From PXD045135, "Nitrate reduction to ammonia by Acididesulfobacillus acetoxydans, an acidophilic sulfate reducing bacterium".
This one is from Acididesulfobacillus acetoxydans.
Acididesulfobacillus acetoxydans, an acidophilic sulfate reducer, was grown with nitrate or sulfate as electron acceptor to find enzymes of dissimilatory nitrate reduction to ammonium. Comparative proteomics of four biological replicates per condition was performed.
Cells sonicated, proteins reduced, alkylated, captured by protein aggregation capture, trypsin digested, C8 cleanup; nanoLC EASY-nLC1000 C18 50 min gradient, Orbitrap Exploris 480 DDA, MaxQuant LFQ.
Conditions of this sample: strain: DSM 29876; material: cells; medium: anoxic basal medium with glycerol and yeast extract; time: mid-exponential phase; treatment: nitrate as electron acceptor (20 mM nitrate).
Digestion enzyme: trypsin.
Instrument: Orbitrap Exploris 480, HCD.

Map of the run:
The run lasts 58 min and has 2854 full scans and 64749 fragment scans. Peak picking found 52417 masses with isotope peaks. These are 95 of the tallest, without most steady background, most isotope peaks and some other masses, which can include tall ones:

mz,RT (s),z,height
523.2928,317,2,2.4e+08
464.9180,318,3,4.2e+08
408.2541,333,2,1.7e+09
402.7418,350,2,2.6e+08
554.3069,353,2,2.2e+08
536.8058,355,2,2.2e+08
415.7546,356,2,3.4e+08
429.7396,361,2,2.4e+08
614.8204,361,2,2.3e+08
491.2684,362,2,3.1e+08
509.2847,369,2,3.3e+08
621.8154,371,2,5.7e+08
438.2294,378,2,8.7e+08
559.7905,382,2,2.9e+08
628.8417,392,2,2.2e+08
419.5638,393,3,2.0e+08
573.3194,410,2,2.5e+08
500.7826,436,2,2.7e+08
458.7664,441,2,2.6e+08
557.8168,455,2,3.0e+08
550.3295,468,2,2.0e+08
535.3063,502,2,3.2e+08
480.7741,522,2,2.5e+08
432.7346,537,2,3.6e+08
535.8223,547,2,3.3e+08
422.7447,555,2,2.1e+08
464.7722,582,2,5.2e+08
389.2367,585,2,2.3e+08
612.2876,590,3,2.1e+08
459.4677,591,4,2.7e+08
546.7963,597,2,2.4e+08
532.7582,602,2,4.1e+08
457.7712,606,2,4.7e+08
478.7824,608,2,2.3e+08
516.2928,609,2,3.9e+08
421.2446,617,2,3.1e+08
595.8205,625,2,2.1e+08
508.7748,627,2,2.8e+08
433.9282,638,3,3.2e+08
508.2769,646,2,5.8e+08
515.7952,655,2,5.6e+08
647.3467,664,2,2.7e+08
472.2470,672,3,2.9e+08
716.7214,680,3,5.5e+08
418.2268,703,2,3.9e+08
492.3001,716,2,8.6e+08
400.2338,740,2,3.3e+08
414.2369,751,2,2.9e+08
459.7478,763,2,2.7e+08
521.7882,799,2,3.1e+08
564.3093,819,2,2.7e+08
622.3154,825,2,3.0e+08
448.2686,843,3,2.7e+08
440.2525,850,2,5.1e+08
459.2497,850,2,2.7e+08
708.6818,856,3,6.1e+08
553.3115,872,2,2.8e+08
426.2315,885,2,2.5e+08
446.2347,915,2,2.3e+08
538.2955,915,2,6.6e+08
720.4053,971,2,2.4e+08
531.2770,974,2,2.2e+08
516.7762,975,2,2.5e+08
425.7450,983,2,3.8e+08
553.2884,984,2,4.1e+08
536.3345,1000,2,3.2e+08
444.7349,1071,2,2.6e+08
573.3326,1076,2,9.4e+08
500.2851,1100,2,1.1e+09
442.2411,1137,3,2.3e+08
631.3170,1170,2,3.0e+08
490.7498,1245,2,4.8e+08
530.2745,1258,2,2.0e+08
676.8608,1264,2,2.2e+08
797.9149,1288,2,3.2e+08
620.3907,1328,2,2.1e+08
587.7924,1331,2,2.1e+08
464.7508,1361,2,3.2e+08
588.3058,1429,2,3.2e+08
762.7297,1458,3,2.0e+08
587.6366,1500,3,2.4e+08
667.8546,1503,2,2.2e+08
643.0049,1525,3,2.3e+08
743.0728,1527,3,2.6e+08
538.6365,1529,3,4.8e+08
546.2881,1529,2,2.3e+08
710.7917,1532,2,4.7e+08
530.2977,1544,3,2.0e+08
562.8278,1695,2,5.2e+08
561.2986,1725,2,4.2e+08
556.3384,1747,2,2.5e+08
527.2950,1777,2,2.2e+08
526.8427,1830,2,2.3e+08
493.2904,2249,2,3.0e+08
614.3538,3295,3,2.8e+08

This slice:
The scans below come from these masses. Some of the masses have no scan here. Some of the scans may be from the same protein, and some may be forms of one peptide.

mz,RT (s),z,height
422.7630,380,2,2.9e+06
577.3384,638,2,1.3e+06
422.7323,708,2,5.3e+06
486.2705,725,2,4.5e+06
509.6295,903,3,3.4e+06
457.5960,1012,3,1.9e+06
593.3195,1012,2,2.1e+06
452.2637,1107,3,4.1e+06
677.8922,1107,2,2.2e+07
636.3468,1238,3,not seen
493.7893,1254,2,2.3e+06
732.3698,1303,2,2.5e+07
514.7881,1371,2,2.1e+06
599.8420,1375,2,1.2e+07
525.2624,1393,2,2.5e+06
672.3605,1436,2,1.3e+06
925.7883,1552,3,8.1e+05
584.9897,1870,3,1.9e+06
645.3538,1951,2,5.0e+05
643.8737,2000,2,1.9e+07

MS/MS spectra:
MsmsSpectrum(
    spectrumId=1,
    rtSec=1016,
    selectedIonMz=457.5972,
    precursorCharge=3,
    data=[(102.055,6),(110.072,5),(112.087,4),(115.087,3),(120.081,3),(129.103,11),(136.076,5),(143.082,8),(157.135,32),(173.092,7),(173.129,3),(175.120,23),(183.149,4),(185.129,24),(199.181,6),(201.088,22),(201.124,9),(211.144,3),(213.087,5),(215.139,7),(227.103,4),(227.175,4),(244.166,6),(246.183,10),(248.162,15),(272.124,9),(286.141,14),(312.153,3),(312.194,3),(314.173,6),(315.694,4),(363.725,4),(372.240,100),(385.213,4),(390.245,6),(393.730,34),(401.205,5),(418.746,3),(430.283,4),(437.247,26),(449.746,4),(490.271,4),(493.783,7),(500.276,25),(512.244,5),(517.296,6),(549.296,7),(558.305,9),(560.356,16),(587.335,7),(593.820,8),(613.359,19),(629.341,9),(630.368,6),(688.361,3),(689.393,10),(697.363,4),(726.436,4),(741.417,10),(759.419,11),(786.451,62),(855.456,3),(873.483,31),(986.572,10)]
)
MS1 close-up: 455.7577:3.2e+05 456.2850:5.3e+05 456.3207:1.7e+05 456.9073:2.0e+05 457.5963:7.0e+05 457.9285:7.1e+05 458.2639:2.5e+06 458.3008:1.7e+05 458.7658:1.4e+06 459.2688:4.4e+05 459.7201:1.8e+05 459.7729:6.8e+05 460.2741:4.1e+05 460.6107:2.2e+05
Identified fragments: 175.12 y1 +R | 390.25 y3 +SK | 560.36 y5 +GL | 689.39 y6 +E | 786.45 y7 +P | 393.73 y7^2 | 873.48 y8 +S | 437.25 y8^2 | 986.57 y9 +L | 493.78 y9^2 | 558.31 y10^2 +E | 593.82 y11^2 +A | 629.34 y12^2 +A | 185.13 b2 +LA | 385.21 b4 +AE | 372.24 y3-H2O | 855.46 y8-H2O | 549.30 y10-H2O^2 | 157.14 a2 | 115.09 int AA-CO | 143.08 int AA | 173.09 int AE-CO | 173.13 int LS-CO | 201.09 int AE | 201.12 int LS | 227.10 int PE | 272.12 int AAE | 314.17 int AEL | 401.21 int AELS | 102.06 imm. E | 112.09 imm. R-NH3
Sequences that fit:
1) LAAELSPEGLSKR - 99%

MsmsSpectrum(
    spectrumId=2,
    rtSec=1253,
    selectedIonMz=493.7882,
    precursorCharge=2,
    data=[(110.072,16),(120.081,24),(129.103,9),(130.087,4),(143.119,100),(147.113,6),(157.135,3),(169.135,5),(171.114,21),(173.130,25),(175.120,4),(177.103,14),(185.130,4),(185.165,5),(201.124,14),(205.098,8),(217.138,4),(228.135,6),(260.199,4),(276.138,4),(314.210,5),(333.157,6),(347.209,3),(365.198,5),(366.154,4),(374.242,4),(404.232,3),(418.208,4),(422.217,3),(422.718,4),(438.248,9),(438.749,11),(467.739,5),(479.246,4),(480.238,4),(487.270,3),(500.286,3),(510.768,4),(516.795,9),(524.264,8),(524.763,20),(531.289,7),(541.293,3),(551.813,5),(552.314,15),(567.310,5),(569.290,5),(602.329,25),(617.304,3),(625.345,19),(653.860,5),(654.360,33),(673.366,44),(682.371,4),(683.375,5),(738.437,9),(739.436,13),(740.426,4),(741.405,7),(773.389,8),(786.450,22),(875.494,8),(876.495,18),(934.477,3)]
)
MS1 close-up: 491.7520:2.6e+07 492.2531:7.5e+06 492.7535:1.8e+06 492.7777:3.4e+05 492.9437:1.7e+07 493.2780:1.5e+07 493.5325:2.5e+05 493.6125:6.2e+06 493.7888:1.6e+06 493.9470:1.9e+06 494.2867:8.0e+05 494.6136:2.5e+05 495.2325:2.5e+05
Identified fragments: 175.12 y1 +R | 418.21 y3 +NE | 531.29 y4 +I | 602.33 y5 +A | 673.37 y6 +A | 786.45 y7 +I | 201.12 b2 +SL | 314.21 b3 +I | 173.13 a2
Sequences that fit:
1) SLIAAINER - 99%
Likely interfering peptide: GLGFAGVHIGGHNIK (3+, m/z 492.94): 147.11 y1 | 171.11 b2 | 228.14 b3 | 260.20 y2 | 374.24 y3 | 625.35 y6 | 875.49 y8

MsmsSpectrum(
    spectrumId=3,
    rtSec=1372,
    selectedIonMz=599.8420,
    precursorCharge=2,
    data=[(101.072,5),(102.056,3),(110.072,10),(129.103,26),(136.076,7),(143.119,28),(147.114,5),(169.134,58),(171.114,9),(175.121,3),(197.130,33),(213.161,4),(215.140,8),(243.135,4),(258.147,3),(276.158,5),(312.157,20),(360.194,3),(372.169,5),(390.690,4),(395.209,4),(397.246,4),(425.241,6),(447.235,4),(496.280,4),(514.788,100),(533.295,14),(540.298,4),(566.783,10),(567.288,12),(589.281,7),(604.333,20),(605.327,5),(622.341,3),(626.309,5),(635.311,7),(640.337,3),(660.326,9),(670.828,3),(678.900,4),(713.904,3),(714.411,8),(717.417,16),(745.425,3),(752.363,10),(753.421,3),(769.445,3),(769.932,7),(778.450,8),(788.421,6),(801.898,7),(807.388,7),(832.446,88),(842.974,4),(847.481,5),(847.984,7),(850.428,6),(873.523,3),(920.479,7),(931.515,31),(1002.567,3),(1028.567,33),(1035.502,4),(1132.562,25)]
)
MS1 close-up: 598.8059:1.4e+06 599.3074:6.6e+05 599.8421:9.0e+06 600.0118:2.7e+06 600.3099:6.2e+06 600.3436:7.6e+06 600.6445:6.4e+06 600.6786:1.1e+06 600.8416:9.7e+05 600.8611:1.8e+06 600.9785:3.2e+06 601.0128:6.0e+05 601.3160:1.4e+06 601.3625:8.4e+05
Identified fragments: 147.11 y1 +K | 276.16 y2 +E | 533.30 y5 +SGI | 604.33 y6 +A | 717.42 y7 +L | 832.45 y8 +D | 931.52 y9 +V | 1028.57 y10 +P | 514.79 y10^2 | 171.11 b2 +AV | 753.42 b8 | 129.10 y1-H2O | 258.15 y2-H2O | 143.12 a2 | 215.14 int IE-CO | 243.14 int IE | 312.16 int PVD | 425.24 int PVDL | 496.28 int PVDLA | 102.06 imm. E
Sequences that fit:
1) AVPVDLASGIEK - 99%
Likely interfering peptide: VPVYAHPDLFAGHYGR (3+, m/z 600.31): 175.12 y1 | 197.13 b2 | 395.21 y3 | 660.33 y6 | 920.48 y8 | 1035.50 y9 | 1132.56 y10

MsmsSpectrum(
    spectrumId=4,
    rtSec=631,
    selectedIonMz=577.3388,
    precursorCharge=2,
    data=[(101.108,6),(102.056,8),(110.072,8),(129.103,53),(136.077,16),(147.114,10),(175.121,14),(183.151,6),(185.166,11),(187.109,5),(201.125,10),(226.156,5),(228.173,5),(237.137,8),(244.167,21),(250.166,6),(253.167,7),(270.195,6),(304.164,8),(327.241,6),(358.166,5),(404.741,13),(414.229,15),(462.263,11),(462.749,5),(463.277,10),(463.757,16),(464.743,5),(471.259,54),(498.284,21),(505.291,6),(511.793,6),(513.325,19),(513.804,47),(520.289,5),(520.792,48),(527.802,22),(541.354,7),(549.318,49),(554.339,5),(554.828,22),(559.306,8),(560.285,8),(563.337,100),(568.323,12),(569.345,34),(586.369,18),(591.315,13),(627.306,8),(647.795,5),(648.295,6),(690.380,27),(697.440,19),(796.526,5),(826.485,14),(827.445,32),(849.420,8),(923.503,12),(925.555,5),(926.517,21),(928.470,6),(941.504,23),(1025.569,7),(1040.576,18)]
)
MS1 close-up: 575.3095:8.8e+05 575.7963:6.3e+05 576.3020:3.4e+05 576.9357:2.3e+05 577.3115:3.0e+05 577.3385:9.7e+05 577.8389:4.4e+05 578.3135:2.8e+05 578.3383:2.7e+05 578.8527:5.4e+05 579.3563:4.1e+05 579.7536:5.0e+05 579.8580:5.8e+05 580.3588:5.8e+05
Identified fragments: 175.12 y1 +R | 462.26 y4 +LSS | 591.32 y5 +E | 690.38 y6 +V | 827.45 y7 +H | 414.23 y7^2 | 926.52 y8 +V | 463.76 y8^2 | 1025.57 y9 +V | 228.17 b2 +KV | 327.24 b3 +V | 101.11 a1 | 102.06 imm. E | 110.07 imm. H
Sequences that fit:
1) KVVHVELSSR - 99%

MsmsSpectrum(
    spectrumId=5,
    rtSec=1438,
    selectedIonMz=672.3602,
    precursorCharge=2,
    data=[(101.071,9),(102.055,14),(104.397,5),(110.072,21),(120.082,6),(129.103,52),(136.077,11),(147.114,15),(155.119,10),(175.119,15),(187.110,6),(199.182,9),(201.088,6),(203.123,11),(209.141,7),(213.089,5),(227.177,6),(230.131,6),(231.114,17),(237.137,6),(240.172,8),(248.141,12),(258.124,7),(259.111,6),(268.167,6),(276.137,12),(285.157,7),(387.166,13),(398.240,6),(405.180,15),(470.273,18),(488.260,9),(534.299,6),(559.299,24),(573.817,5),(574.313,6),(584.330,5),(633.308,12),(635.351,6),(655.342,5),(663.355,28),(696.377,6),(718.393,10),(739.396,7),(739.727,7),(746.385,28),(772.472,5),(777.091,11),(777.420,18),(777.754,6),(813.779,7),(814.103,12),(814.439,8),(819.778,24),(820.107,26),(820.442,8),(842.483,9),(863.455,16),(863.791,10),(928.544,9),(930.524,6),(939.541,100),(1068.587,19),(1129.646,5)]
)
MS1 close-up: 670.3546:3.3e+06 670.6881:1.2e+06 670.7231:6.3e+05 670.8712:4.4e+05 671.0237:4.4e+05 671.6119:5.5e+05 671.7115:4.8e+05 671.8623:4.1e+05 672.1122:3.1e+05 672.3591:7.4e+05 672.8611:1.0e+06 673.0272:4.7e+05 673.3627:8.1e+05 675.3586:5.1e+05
Identified fragments: 175.12 y1 +R | 488.26 y4 +QAN | 559.30 y5 +A | 842.48 y8 +GIL | 939.54 y9 +P | 470.27 y9^2 | 1068.59 y10 +E | 276.14 b2 +QF | 405.18 b3 +E | 258.12 b2-H2O | 259.11 b2-NH3 | 387.17 b3-H2O | 101.07 a1 | 248.14 a2 | 663.36 precursor-H2O^2 | 268.17 int PGI | 102.06 imm. E | 120.08 imm. F
Sequences that fit:
1) QFEPGILAQANR - 99%

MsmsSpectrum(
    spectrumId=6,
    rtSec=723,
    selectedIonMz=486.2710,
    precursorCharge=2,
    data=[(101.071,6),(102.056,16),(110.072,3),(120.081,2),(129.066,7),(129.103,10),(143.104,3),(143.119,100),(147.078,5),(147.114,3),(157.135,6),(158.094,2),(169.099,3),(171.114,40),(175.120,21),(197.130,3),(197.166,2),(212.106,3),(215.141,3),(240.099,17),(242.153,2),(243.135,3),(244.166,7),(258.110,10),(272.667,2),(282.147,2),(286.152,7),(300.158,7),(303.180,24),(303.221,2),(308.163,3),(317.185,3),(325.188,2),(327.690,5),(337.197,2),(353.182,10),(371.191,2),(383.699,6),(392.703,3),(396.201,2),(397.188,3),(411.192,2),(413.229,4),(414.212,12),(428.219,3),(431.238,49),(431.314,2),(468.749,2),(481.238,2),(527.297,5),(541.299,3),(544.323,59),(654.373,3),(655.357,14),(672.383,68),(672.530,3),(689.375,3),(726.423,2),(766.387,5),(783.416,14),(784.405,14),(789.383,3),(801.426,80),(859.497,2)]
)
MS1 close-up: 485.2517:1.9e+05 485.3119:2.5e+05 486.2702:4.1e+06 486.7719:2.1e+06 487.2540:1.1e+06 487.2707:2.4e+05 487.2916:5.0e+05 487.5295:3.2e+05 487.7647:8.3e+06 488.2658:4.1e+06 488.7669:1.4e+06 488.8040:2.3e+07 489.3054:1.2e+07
Identified fragments: 175.12 y1 +R | 303.18 y2 +Q | 431.24 y3 +Q | 544.32 y4 +L | 272.67 y4^2 | 672.38 y5 +Q | 801.43 y6 +E | 171.11 b2 +GL | 300.16 b3 +E | 428.22 b4 +Q | 541.30 b5 +L | 158.09 y1-NH3 | 286.15 y2-NH3 | 413.23 y3-H2O | 414.21 y3-NH3 | 527.30 y4-NH3 | 655.36 y5-NH3 | 783.42 y6-H2O | 784.41 y6-NH3 | 392.70 y6-NH3^2 | 282.15 b3-H2O | 411.19 b4-NH3 | 143.12 a2 | 215.14 int LE-CO | 240.10 int EQ-H2O | 242.15 int QL | 243.14 int LE | 258.11 int EQ | 101.07 imm. Q | 102.06 imm. E
Sequences that fit:
1) GLEQLQQR - 99%

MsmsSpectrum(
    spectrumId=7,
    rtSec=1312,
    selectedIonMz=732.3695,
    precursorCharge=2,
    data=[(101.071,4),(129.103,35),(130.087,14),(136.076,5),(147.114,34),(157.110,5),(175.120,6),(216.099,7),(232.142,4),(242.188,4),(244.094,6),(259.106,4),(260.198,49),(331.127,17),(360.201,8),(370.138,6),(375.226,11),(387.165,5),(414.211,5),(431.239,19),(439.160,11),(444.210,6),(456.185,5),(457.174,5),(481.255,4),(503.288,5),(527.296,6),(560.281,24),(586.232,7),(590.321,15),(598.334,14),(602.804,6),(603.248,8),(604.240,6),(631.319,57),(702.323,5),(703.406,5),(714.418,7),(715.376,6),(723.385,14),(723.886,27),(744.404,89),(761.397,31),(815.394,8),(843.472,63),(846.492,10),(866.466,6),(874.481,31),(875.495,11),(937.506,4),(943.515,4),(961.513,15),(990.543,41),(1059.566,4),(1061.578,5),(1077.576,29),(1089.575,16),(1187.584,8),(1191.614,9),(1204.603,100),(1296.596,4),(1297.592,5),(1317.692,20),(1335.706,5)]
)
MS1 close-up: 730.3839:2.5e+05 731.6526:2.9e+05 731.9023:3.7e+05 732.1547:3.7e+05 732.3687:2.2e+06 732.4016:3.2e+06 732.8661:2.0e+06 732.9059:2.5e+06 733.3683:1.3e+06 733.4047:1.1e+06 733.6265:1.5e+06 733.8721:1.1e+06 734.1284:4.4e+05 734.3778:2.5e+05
Identified fragments: 175.12 y1 +R | 232.14 y2 +G | 360.20 y4 +GA | 431.24 y5 +A | 560.28 y6 +E | 631.32 y7 +A | 744.40 y8 +L | 843.47 y9 +V | 990.54 y10 +F | 1077.58 y11 +S | 1191.61 y12 +N | 216.10 b3 +AGS | 387.17 b5 +GN | 157.11 y1-H2O | 414.21 y5-NH3 | 1059.57 y11-H2O | 370.14 b5-NH3 | 456.19 b6-H2O | 457.17 b6-NH3 | 604.24 b7-NH3 | 702.32 b8-H2O | 101.07 a2 | 259.11 int SGN
Sequences that fit:
1) AGSGNSFVLAEAGAGR - 99%
Likely interfering peptide: RQELAYLSQDLK (2+, m/z 732.40): 147.11 y1 | 260.20 y2 | 375.23 y3 | 503.29 y4 | 527.30 b4 | 590.32 y5 | 598.33 b5 | 703.41 y6 | 761.40 b6 | 866.47 y7 | 874.48 b7 | 937.51 y8 | 961.51 b8 | 1089.58 b9 | 1204.60 b10 | 1317.69 b11

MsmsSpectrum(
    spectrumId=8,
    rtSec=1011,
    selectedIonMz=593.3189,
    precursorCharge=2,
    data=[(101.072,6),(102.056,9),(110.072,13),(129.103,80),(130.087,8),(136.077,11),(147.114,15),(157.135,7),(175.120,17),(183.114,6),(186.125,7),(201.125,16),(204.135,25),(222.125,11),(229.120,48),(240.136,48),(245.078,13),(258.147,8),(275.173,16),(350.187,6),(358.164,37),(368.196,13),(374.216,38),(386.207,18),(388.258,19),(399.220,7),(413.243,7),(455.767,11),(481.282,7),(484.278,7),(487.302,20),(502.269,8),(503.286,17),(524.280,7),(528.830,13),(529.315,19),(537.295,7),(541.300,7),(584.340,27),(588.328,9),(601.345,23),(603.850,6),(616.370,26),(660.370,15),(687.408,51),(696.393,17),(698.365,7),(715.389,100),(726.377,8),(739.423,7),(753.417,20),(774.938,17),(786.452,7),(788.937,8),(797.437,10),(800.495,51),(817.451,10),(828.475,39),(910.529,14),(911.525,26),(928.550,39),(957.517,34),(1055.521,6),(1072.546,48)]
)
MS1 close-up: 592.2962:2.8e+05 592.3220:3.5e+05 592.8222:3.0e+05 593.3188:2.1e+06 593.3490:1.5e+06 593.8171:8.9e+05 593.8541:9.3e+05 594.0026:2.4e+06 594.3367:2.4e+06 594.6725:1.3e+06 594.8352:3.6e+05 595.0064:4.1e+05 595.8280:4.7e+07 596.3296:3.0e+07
Identified fragments: 175.12 y1 +R | 374.22 y4 +GAA | 487.30 y5 +L | 601.35 y6 +N | 715.39 y7 +N | 828.48 y8 +I | 957.52 y9 +E | 1072.55 y10 +D | 229.12 b2 +ID | 358.16 b3 +E | 698.37 y7-NH3 | 1055.52 y10-NH3 | 201.13 a2 | 102.06 imm. E
Sequences that fit:
1) IDEINNLGAAR - 99%
Likely interfering peptide: EKQLALDLAGK (2+, m/z 593.35): 147.11 y1 | 204.14 y2 | 258.15 b2 | 275.17 y3 | 386.21 b3 | 388.26 y4 | 503.29 y5 | 616.37 y6 | 687.41 y7 | 800.50 y8 | 911.53 b8 | 928.55 y9

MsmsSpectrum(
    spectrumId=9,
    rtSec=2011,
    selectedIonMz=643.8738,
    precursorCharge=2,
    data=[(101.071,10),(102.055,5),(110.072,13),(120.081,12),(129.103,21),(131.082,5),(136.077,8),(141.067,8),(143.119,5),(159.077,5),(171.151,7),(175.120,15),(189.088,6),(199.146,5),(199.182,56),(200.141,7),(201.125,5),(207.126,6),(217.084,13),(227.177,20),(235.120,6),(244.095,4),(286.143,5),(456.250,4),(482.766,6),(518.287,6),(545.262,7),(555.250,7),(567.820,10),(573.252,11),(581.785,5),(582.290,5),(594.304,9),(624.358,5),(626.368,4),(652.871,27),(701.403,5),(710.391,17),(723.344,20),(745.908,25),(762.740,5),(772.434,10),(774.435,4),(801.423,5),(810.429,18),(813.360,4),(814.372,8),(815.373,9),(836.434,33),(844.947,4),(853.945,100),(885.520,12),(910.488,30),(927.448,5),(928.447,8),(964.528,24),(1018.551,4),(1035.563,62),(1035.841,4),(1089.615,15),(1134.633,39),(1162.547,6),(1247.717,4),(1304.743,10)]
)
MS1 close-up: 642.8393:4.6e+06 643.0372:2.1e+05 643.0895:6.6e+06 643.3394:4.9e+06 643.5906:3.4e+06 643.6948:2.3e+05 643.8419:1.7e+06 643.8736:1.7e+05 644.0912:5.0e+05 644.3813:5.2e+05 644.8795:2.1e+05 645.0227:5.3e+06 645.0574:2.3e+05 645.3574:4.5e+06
Identified fragments: none made
Sequences that fit: none found

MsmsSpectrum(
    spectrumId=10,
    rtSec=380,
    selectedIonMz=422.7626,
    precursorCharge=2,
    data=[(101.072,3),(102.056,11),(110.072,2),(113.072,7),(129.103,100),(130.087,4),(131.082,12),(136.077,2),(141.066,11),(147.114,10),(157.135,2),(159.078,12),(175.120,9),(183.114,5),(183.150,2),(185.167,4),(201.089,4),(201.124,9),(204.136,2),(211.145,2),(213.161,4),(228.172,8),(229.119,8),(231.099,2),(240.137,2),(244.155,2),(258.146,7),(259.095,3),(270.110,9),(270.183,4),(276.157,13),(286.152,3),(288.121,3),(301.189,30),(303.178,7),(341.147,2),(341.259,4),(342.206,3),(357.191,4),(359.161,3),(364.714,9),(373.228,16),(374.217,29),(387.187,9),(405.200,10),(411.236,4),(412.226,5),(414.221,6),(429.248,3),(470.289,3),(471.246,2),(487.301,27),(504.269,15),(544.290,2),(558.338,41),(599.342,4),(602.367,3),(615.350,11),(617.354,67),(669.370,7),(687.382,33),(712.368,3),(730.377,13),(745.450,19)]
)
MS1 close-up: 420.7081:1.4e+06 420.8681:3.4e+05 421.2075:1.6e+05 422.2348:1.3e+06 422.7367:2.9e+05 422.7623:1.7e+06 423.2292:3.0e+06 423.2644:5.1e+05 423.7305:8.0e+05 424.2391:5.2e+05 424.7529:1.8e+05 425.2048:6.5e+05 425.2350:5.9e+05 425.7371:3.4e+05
Identified fragments: 147.11 y1 +K | 276.16 y2 +E | 405.20 y3 +E | 504.27 y4 +V | 617.35 y5 +L | 745.45 y6 +K | 373.23 y6^2 | 228.17 b2 +VK | 341.26 b3 +L | 129.10 y1-H2O | 130.09 y1-NH3 | 258.15 y2-H2O | 387.19 y3-H2O | 599.34 y5-H2O | 364.71 y6-NH3^2 | 211.15 b2-NH3 | 342.21 int LVE | 471.25 int LVEE | 102.06 imm. E
Sequences that fit:
1) VKLVEEK - 99%
Likely interfering peptide: GTEALAQR (2+, m/z 423.23): 159.08 b2 | 175.12 y1 | 288.12 b3 | 303.18 y2 | 359.16 b4 | 374.22 y3 | 487.30 y4 | 558.34 y5 | 687.38 y6

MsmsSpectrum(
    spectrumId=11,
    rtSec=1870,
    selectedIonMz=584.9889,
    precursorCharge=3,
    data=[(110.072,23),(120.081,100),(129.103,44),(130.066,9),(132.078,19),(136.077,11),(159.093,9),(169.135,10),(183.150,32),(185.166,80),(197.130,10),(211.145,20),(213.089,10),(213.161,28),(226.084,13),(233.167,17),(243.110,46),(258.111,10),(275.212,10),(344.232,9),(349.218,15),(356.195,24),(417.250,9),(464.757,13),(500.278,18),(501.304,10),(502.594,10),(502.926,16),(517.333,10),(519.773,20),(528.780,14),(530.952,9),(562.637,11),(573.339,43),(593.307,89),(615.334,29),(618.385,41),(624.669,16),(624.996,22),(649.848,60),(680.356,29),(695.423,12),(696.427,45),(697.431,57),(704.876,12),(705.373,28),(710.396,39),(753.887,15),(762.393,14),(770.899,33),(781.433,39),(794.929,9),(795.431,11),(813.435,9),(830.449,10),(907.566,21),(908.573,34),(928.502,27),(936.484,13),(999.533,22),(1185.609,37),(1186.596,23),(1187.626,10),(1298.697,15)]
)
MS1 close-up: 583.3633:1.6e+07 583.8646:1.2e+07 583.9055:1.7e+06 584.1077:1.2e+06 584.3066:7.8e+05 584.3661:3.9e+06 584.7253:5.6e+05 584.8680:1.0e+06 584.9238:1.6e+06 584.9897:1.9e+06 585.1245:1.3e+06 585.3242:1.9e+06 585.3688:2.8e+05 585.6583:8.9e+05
Identified fragments: 417.25 y3 +LRE | 573.34 y5 +GV | 710.40 y6 +H | 781.43 y7 +A | 928.50 y8 +F | 464.76 y8^2 | 999.53 y9 +A | 500.28 y9^2 | 1185.61 y11 +GE | 593.31 y11^2 | 1298.70 y12 +L | 649.85 y12^2 | 770.90 y14^2 +NQ | 213.16 b2 +VL | 704.88 y13-H2O^2 | 705.37 y13-NH3^2 | 762.39 y14-NH3^2 | 794.93 b15-NH3^2 | 185.17 a2 | 243.11 int NQ | 258.11 int GEA | 356.20 int LNQ | 110.07 imm. H | 120.08 imm. F | 795.43 b15-NH3^2+i
Sequences that fit:
1) VLNQLGEAFAHGVLRE - 99%

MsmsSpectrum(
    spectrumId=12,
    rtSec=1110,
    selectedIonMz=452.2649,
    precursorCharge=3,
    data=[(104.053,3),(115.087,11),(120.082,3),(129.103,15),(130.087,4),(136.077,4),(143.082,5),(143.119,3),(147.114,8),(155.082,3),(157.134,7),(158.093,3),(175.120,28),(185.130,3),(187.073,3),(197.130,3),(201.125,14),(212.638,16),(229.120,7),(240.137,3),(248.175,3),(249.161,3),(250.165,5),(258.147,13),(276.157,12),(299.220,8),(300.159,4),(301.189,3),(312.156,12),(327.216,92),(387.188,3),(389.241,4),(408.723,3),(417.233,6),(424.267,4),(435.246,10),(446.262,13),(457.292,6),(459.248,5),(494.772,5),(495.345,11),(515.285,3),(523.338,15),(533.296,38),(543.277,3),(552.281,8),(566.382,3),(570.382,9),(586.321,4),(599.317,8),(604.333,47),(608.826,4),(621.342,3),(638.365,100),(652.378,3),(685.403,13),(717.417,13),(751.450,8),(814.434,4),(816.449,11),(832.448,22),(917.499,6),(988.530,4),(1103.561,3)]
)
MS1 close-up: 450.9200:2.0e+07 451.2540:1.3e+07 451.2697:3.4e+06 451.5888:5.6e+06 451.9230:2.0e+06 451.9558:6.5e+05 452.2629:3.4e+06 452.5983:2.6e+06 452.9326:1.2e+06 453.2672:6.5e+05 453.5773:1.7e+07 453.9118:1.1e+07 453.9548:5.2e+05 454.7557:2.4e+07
Compared with scan 3, the neutral mass is about 156.10 Da heavier. Recurring here: that scan's y1, y2, y5, y6, y7 and y8. Moved by the same mass: that scan's b2 to 327.22 (b3 here).
Identified fragments: 147.11 y1 +K | 276.16 y2 +E | 389.24 y3 +I | 446.26 y4 +G | 533.30 y5 +S | 604.33 y6 +A | 717.42 y7 +L | 832.45 y8 +D | 327.22 b3 +RAV | 424.27 b4 +P | 212.64 b4^2 | 523.34 b5 +V | 638.37 b6 +D | 751.45 b7 +L | 129.10 y1-H2O | 130.09 y1-NH3 | 258.15 y2-H2O | 515.29 y5-H2O | 586.32 y6-H2O | 814.43 y8-H2O | 621.34 b6-NH3 | 299.22 a3 | 495.35 a5 | 157.13 int LA-CO | 185.13 int LA | 197.13 int VP | 201.13 int DL-CO | 229.12 int DL | 300.16 int DLA | 312.16 int PVD | 387.19 int DLAS
Sequences that fit:
1) RAVPVDLASGIEK - 99%

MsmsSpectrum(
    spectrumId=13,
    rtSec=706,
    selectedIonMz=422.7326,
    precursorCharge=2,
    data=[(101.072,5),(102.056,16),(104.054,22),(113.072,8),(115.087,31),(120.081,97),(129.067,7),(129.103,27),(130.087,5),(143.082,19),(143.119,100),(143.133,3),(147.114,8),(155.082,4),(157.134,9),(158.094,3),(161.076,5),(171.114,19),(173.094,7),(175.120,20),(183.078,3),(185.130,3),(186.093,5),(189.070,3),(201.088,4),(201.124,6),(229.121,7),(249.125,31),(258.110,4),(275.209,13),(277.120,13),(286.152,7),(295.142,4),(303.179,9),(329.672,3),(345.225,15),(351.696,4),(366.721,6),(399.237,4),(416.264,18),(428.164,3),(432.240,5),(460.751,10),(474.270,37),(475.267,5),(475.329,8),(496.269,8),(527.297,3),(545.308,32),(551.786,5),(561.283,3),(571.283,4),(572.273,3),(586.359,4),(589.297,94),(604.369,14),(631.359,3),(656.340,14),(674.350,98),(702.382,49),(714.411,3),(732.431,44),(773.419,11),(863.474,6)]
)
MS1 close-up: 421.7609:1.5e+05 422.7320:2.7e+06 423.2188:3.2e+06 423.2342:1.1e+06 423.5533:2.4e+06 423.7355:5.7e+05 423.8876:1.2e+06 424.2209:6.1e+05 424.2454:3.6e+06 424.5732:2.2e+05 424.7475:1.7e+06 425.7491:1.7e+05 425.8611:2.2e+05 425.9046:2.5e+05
Identified fragments: 175.12 y1 +R | 345.23 y3 +GL | 474.27 y4 +E | 589.30 y5 +D | 702.38 y6 +I | 351.70 y6^2 | 773.42 y7 +A | 143.08 b2 +AA | 158.09 y1-NH3 | 571.28 y5-H2O | 572.27 y5-NH3 | 115.09 a2 | 102.06 imm. E
Sequences that fit:
1) AAIDEGLR - 98%

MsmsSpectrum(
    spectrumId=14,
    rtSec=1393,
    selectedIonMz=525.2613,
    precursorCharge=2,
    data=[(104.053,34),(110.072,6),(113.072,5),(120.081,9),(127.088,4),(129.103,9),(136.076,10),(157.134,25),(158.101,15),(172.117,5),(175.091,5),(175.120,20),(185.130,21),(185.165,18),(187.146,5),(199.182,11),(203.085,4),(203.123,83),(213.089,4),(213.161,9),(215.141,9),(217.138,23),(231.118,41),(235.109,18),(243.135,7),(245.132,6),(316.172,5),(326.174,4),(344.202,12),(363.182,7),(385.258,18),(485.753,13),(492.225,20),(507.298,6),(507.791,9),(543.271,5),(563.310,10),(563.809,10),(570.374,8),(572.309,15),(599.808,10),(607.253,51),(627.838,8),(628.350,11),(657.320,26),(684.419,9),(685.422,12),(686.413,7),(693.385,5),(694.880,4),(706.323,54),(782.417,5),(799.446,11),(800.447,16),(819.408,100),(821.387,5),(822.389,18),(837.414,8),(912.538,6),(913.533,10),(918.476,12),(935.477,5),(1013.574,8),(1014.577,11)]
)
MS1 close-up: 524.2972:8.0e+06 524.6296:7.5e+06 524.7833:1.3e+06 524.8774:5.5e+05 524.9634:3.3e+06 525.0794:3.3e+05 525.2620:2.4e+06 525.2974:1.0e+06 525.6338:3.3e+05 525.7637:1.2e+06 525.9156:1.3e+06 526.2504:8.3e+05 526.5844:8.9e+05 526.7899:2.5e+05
Identified fragments: 175.12 y1 +R | 363.18 y3 +MG | 492.23 y4 +E | 607.25 y5 +D | 706.32 y6 +V | 819.41 y7 +L | 918.48 y8 +V | 231.12 b2 +MV | 344.20 b3 +L | 203.12 a2 | 185.17 int VL-CO | 213.16 int VL | 104.05 imm. M
Sequences that fit:
1) MVLVDEMGR - 99%
Likely interfering peptide: LAMIETLDNGKPIR (3+, m/z 524.30): 185.13 b2 | 316.17 b3 | 385.26 y3 | 570.37 y5 | 684.42 y6 | 799.45 y7 | 1013.57 y9

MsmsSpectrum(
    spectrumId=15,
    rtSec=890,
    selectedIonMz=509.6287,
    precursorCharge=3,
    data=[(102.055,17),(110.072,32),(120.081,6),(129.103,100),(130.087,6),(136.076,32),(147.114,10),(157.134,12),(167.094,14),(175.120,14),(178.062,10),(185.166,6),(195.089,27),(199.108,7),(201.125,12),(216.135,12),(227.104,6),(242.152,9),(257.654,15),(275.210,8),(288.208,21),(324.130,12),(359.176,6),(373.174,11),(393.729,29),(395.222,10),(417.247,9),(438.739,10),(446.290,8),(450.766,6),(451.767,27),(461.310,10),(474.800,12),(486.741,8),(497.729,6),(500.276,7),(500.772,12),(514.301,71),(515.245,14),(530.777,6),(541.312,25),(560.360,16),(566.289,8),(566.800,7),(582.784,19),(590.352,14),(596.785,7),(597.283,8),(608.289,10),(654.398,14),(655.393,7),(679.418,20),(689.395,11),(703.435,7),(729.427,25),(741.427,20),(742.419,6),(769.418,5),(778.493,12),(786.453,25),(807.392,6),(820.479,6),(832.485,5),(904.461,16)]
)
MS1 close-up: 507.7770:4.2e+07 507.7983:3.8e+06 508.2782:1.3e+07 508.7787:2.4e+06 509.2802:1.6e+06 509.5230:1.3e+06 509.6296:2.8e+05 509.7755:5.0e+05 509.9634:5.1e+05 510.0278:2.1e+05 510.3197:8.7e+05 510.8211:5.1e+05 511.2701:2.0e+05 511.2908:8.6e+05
Against scan 1, this peptide measures about 156.09 Da heavier. The peaks in common include that scan's y1, y5, y6, y7 and y7^2. Moved by the same mass: that scan's b4 to 541.31 (b5 here).
Identified fragments: 175.12 y1 +R | 560.36 y5 | 689.40 y6 +E | 786.45 y7 +P | 393.73 y7^2 | 541.31 b5 | 654.40 b6 +L | 741.43 b7 +S | 769.42 y7-NH3 | 820.48 b8-H2O | 102.06 imm. E
Sequences that fit:
1) RLAAELSPEGLSKR - 90%

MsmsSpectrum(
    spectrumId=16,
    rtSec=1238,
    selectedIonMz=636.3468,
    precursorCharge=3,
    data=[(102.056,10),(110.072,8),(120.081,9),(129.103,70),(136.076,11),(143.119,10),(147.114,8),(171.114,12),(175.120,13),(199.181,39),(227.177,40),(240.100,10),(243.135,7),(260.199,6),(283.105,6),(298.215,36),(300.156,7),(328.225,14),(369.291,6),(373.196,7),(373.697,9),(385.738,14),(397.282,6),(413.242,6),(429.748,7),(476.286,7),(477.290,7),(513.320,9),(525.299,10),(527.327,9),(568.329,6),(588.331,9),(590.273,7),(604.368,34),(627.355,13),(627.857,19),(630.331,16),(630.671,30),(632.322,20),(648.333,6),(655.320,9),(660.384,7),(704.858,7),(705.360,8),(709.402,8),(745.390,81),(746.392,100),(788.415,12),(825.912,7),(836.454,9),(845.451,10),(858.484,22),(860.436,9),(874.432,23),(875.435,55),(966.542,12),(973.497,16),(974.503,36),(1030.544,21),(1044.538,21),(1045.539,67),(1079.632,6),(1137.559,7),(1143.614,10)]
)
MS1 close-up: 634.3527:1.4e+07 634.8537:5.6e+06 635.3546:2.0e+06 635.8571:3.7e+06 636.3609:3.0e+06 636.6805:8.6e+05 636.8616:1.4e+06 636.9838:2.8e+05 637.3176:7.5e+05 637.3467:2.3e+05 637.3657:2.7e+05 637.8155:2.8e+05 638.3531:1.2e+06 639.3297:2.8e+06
Identified fragments: 175.12 y1 +R | 328.23 y5^2 | 385.74 y6^2 +D | 588.33 y9^2 +IYE | 709.40 y11^2 +LE | 525.30 y12^3 +R | 845.45 b7 | 1137.56 b9 +YE | 704.86 b11^2 +DR | 1044.54 y8-H2O | 1045.54 y8-NH3 | 836.45 y13-NH3^2 | 745.39 b12-H2O^2 | 630.33 precursor-H2O^3 | 630.67 precursor-NH3^3 | 102.06 imm. E | 120.08 imm. F | 136.08 imm. Y | 705.36 b11^2+i
Sequences that fit:
1) AFDRLEIYEDRVKPR - 99%

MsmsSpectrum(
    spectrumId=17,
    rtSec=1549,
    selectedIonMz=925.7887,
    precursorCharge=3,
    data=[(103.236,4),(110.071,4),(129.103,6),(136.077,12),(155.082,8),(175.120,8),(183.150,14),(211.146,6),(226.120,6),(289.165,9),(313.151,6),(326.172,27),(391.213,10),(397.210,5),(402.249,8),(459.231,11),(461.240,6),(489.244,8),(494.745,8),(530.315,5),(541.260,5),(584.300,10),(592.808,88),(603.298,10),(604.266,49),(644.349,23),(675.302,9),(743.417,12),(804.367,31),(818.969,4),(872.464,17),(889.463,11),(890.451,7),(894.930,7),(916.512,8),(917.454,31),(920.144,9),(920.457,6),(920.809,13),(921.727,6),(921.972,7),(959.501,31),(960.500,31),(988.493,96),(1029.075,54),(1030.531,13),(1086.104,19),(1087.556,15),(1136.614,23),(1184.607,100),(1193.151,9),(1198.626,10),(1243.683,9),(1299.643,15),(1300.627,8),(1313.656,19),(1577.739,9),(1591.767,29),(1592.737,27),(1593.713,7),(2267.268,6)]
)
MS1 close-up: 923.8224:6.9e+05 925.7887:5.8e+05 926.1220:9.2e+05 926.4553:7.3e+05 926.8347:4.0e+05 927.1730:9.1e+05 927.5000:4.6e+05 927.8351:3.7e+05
Identified fragments: 175.12 y1 +R | 289.17 y2 +N | 402.25 y3 +L | 530.32 y4 +Q | 644.35 y5 +N | 743.42 y6 +V | 872.46 y7 +E | 959.50 y8 +S | 1030.53 y9 +A | 1087.56 y10 +G | 1184.61 y11 +P | 592.81 y11^2 | 1299.64 y12 +D | 1577.74 y14 +DY | 391.21 b3 +RAY | 603.30 b5 +PD | 804.37 b7 +SN | 917.45 b8 +I | 459.23 b8^2 | 988.49 b9 +A | 494.75 b9^2 | 1198.63 b11 +PI | 1313.66 b12 +D | 1591.77 b14 +YD | 584.30 y11-NH3^2 | 889.46 a8 | 960.50 a9 | 155.08 int PG | 183.15 int PI-CO | 211.15 int PI | 226.12 int PGA | 313.15 int PGAS | 326.17 int PID | 397.21 int APID | 604.27 int PIDYD | 136.08 imm. Y
Sequences that fit:
1) RAYPDSNIAPIDYDPGASEVNQLNR - 99%

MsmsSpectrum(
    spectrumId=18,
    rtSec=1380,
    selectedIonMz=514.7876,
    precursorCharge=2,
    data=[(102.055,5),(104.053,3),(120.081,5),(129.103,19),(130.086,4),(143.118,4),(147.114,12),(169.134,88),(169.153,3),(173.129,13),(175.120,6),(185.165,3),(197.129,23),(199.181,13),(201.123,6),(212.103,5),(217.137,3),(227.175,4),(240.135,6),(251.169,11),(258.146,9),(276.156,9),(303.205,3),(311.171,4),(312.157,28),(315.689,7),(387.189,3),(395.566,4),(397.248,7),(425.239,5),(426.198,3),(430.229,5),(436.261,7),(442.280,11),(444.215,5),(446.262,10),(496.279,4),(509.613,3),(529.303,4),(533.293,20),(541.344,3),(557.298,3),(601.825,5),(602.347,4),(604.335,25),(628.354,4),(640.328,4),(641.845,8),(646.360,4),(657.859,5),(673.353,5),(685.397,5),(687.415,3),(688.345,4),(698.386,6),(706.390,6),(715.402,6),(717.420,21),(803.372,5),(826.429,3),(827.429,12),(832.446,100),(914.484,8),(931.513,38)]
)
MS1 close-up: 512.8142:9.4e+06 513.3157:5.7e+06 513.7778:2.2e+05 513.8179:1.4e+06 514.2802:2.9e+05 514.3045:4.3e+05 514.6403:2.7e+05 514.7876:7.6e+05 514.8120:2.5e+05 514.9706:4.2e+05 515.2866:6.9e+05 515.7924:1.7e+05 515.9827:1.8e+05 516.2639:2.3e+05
Relative to scan 3, this peptide measures about 170.11 Da lighter. Recurring here: that scan's y1, y2, y5, y6, y7, y8 and y9.
Identified fragments: 147.11 y1 +K | 276.16 y2 +E | 446.26 y4 +GI | 533.29 y5 +S | 604.34 y6 +A | 717.42 y7 +L | 832.45 y8 +D | 931.51 y9 +V | 197.13 b2 +PV | 312.16 b3 +D | 425.24 b4 +L | 496.28 b5 +A | 640.33 b7 +SG | 129.10 y1-H2O | 130.09 y1-NH3 | 258.15 y2-H2O | 914.48 y9-NH3 | 169.13 a2 | 397.25 a4 | 387.19 int DLAS | 102.06 imm. E
Sequences that fit:
1) PVDLASGIEK - 99%

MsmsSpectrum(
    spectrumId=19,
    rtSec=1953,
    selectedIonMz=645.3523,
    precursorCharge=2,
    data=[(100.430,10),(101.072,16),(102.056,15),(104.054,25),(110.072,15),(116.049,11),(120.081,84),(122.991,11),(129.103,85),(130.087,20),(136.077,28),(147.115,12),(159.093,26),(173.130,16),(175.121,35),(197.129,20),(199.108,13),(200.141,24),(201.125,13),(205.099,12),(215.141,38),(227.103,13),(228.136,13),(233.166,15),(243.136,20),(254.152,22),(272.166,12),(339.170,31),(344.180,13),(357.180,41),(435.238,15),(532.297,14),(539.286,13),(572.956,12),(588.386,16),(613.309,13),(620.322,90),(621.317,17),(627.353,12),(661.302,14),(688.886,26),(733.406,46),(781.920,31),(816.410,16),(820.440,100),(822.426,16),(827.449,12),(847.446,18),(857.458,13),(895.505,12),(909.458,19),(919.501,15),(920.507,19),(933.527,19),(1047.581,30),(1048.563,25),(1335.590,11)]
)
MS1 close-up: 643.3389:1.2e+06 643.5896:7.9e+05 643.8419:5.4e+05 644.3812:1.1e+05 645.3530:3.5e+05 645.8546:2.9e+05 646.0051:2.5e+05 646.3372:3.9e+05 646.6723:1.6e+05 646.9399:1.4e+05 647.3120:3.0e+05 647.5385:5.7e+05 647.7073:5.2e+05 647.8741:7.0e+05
Identified fragments: 175.12 y1 +R | 620.32 y6 | 733.41 y7 +I | 820.44 y8 +S | 933.53 y9 +L | 1047.58 y10 +N | 243.14 b2 +EL | 357.18 b3 +N | 339.17 b3-H2O | 539.29 b5-H2O | 102.06 a1 | 215.14 a2 | 228.14 int IGG | 104.05 imm. M
Sequences that fit:
1) ELNLSIGGMSLR - 99%

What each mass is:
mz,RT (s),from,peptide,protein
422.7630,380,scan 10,VKLVEEK,2Fe-2S ferredoxin-type iron-sulfur binding domain protein (A0A8S0XXD4)
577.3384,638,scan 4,KVVHVELSSR,2Fe-2S ferredoxin-type iron-sulfur binding domain protein (A0A8S0XXD4)
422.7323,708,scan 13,AAIDEGLR,CoA-substrate-specific enzyme activase domain protein (A0A8S0WNM3)
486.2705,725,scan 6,GLEQLQQR,2Fe-2S ferredoxin-type iron-sulfur binding domain protein (A0A8S0XXD4)
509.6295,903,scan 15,RLAAELSPEGLSKR,CoA-substrate-specific enzyme activase domain protein (A0A8S0WNM3)
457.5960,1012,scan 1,LAAELSPEGLSKR,CoA-substrate-specific enzyme activase domain protein (A0A8S0WNM3)
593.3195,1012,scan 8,IDEINNLGAAR,CoA-substrate-specific enzyme activase domain protein (A0A8S0WNM3)
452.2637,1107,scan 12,RAVPVDLASGIEK,2Fe-2S ferredoxin-type iron-sulfur binding domain protein (A0A8S0XXD4)
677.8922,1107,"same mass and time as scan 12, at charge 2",RAVPVDLASGIEK,2Fe-2S ferredoxin-type iron-sulfur binding domain protein (A0A8S0XXD4)
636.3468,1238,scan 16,AFDRLEIYEDRVKPR,CoA-substrate-specific enzyme activase domain protein (A0A8S0WNM3)
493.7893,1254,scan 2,SLIAAINER,CoA-substrate-specific enzyme activase domain protein (A0A8S0WNM3)
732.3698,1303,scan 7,AGSGNSFVLAEAGAGR,2Fe-2S ferredoxin-type iron-sulfur binding domain protein (A0A8S0XXD4)
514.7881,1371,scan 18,PVDLASGIEK,2Fe-2S ferredoxin-type iron-sulfur binding domain protein (A0A8S0XXD4)
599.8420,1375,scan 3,AVPVDLASGIEK,2Fe-2S ferredoxin-type iron-sulfur binding domain protein (A0A8S0XXD4)
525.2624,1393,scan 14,MVLVDEMGR,CoA-substrate-specific enzyme activase domain protein (A0A8S0WNM3)
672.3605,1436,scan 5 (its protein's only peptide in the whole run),QFEPGILAQANR,Mg-protoporphyrin IX chelatase (A0A8S0XD79) (rests on one peptide)
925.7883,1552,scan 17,RAYPDSNIAPIDYDPGASEVNQLNR,CoA-substrate-specific enzyme activase domain protein (A0A8S0WNM3)
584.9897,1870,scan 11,VLNQLGEAFAHGVLRE,Metallo-beta-lactamase superfamily (A0A8S0W7X5)
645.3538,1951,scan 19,ELNLSIGGMSLR,Metallo-beta-lactamase superfamily (A0A8S0W7X5)
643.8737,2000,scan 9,unassigned,-

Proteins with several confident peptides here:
- Scans 1, 2, 8, 13, 14, 15, 16 and 17: 8 peptides of CoA-substrate-specific enzyme activase domain protein (DEACI_2070, A0A8S0WNM3). These scans cover residues 331-339, 800-813, 957-967, 972-980, 1042-1049, 1200-1214 and 1369-1393 of its 1419 residues.
- Scans 3, 4, 6, 7, 10, 12 and 18: 7 peptides of 2Fe-2S ferredoxin-type iron-sulfur binding domain protein (DEACI_0771, A0A8S0XXD4). These scans cover residues 64-70, 106-118, 243-250, 469-484 and 585-594 of its 611 residues.
- Scans 11 and 19: 2 peptides of Metallo-beta-lactamase superfamily (DEACI_1903, A0A8S0W7X5). These scans cover residues 127-138 and 283-298 of its 298 residues.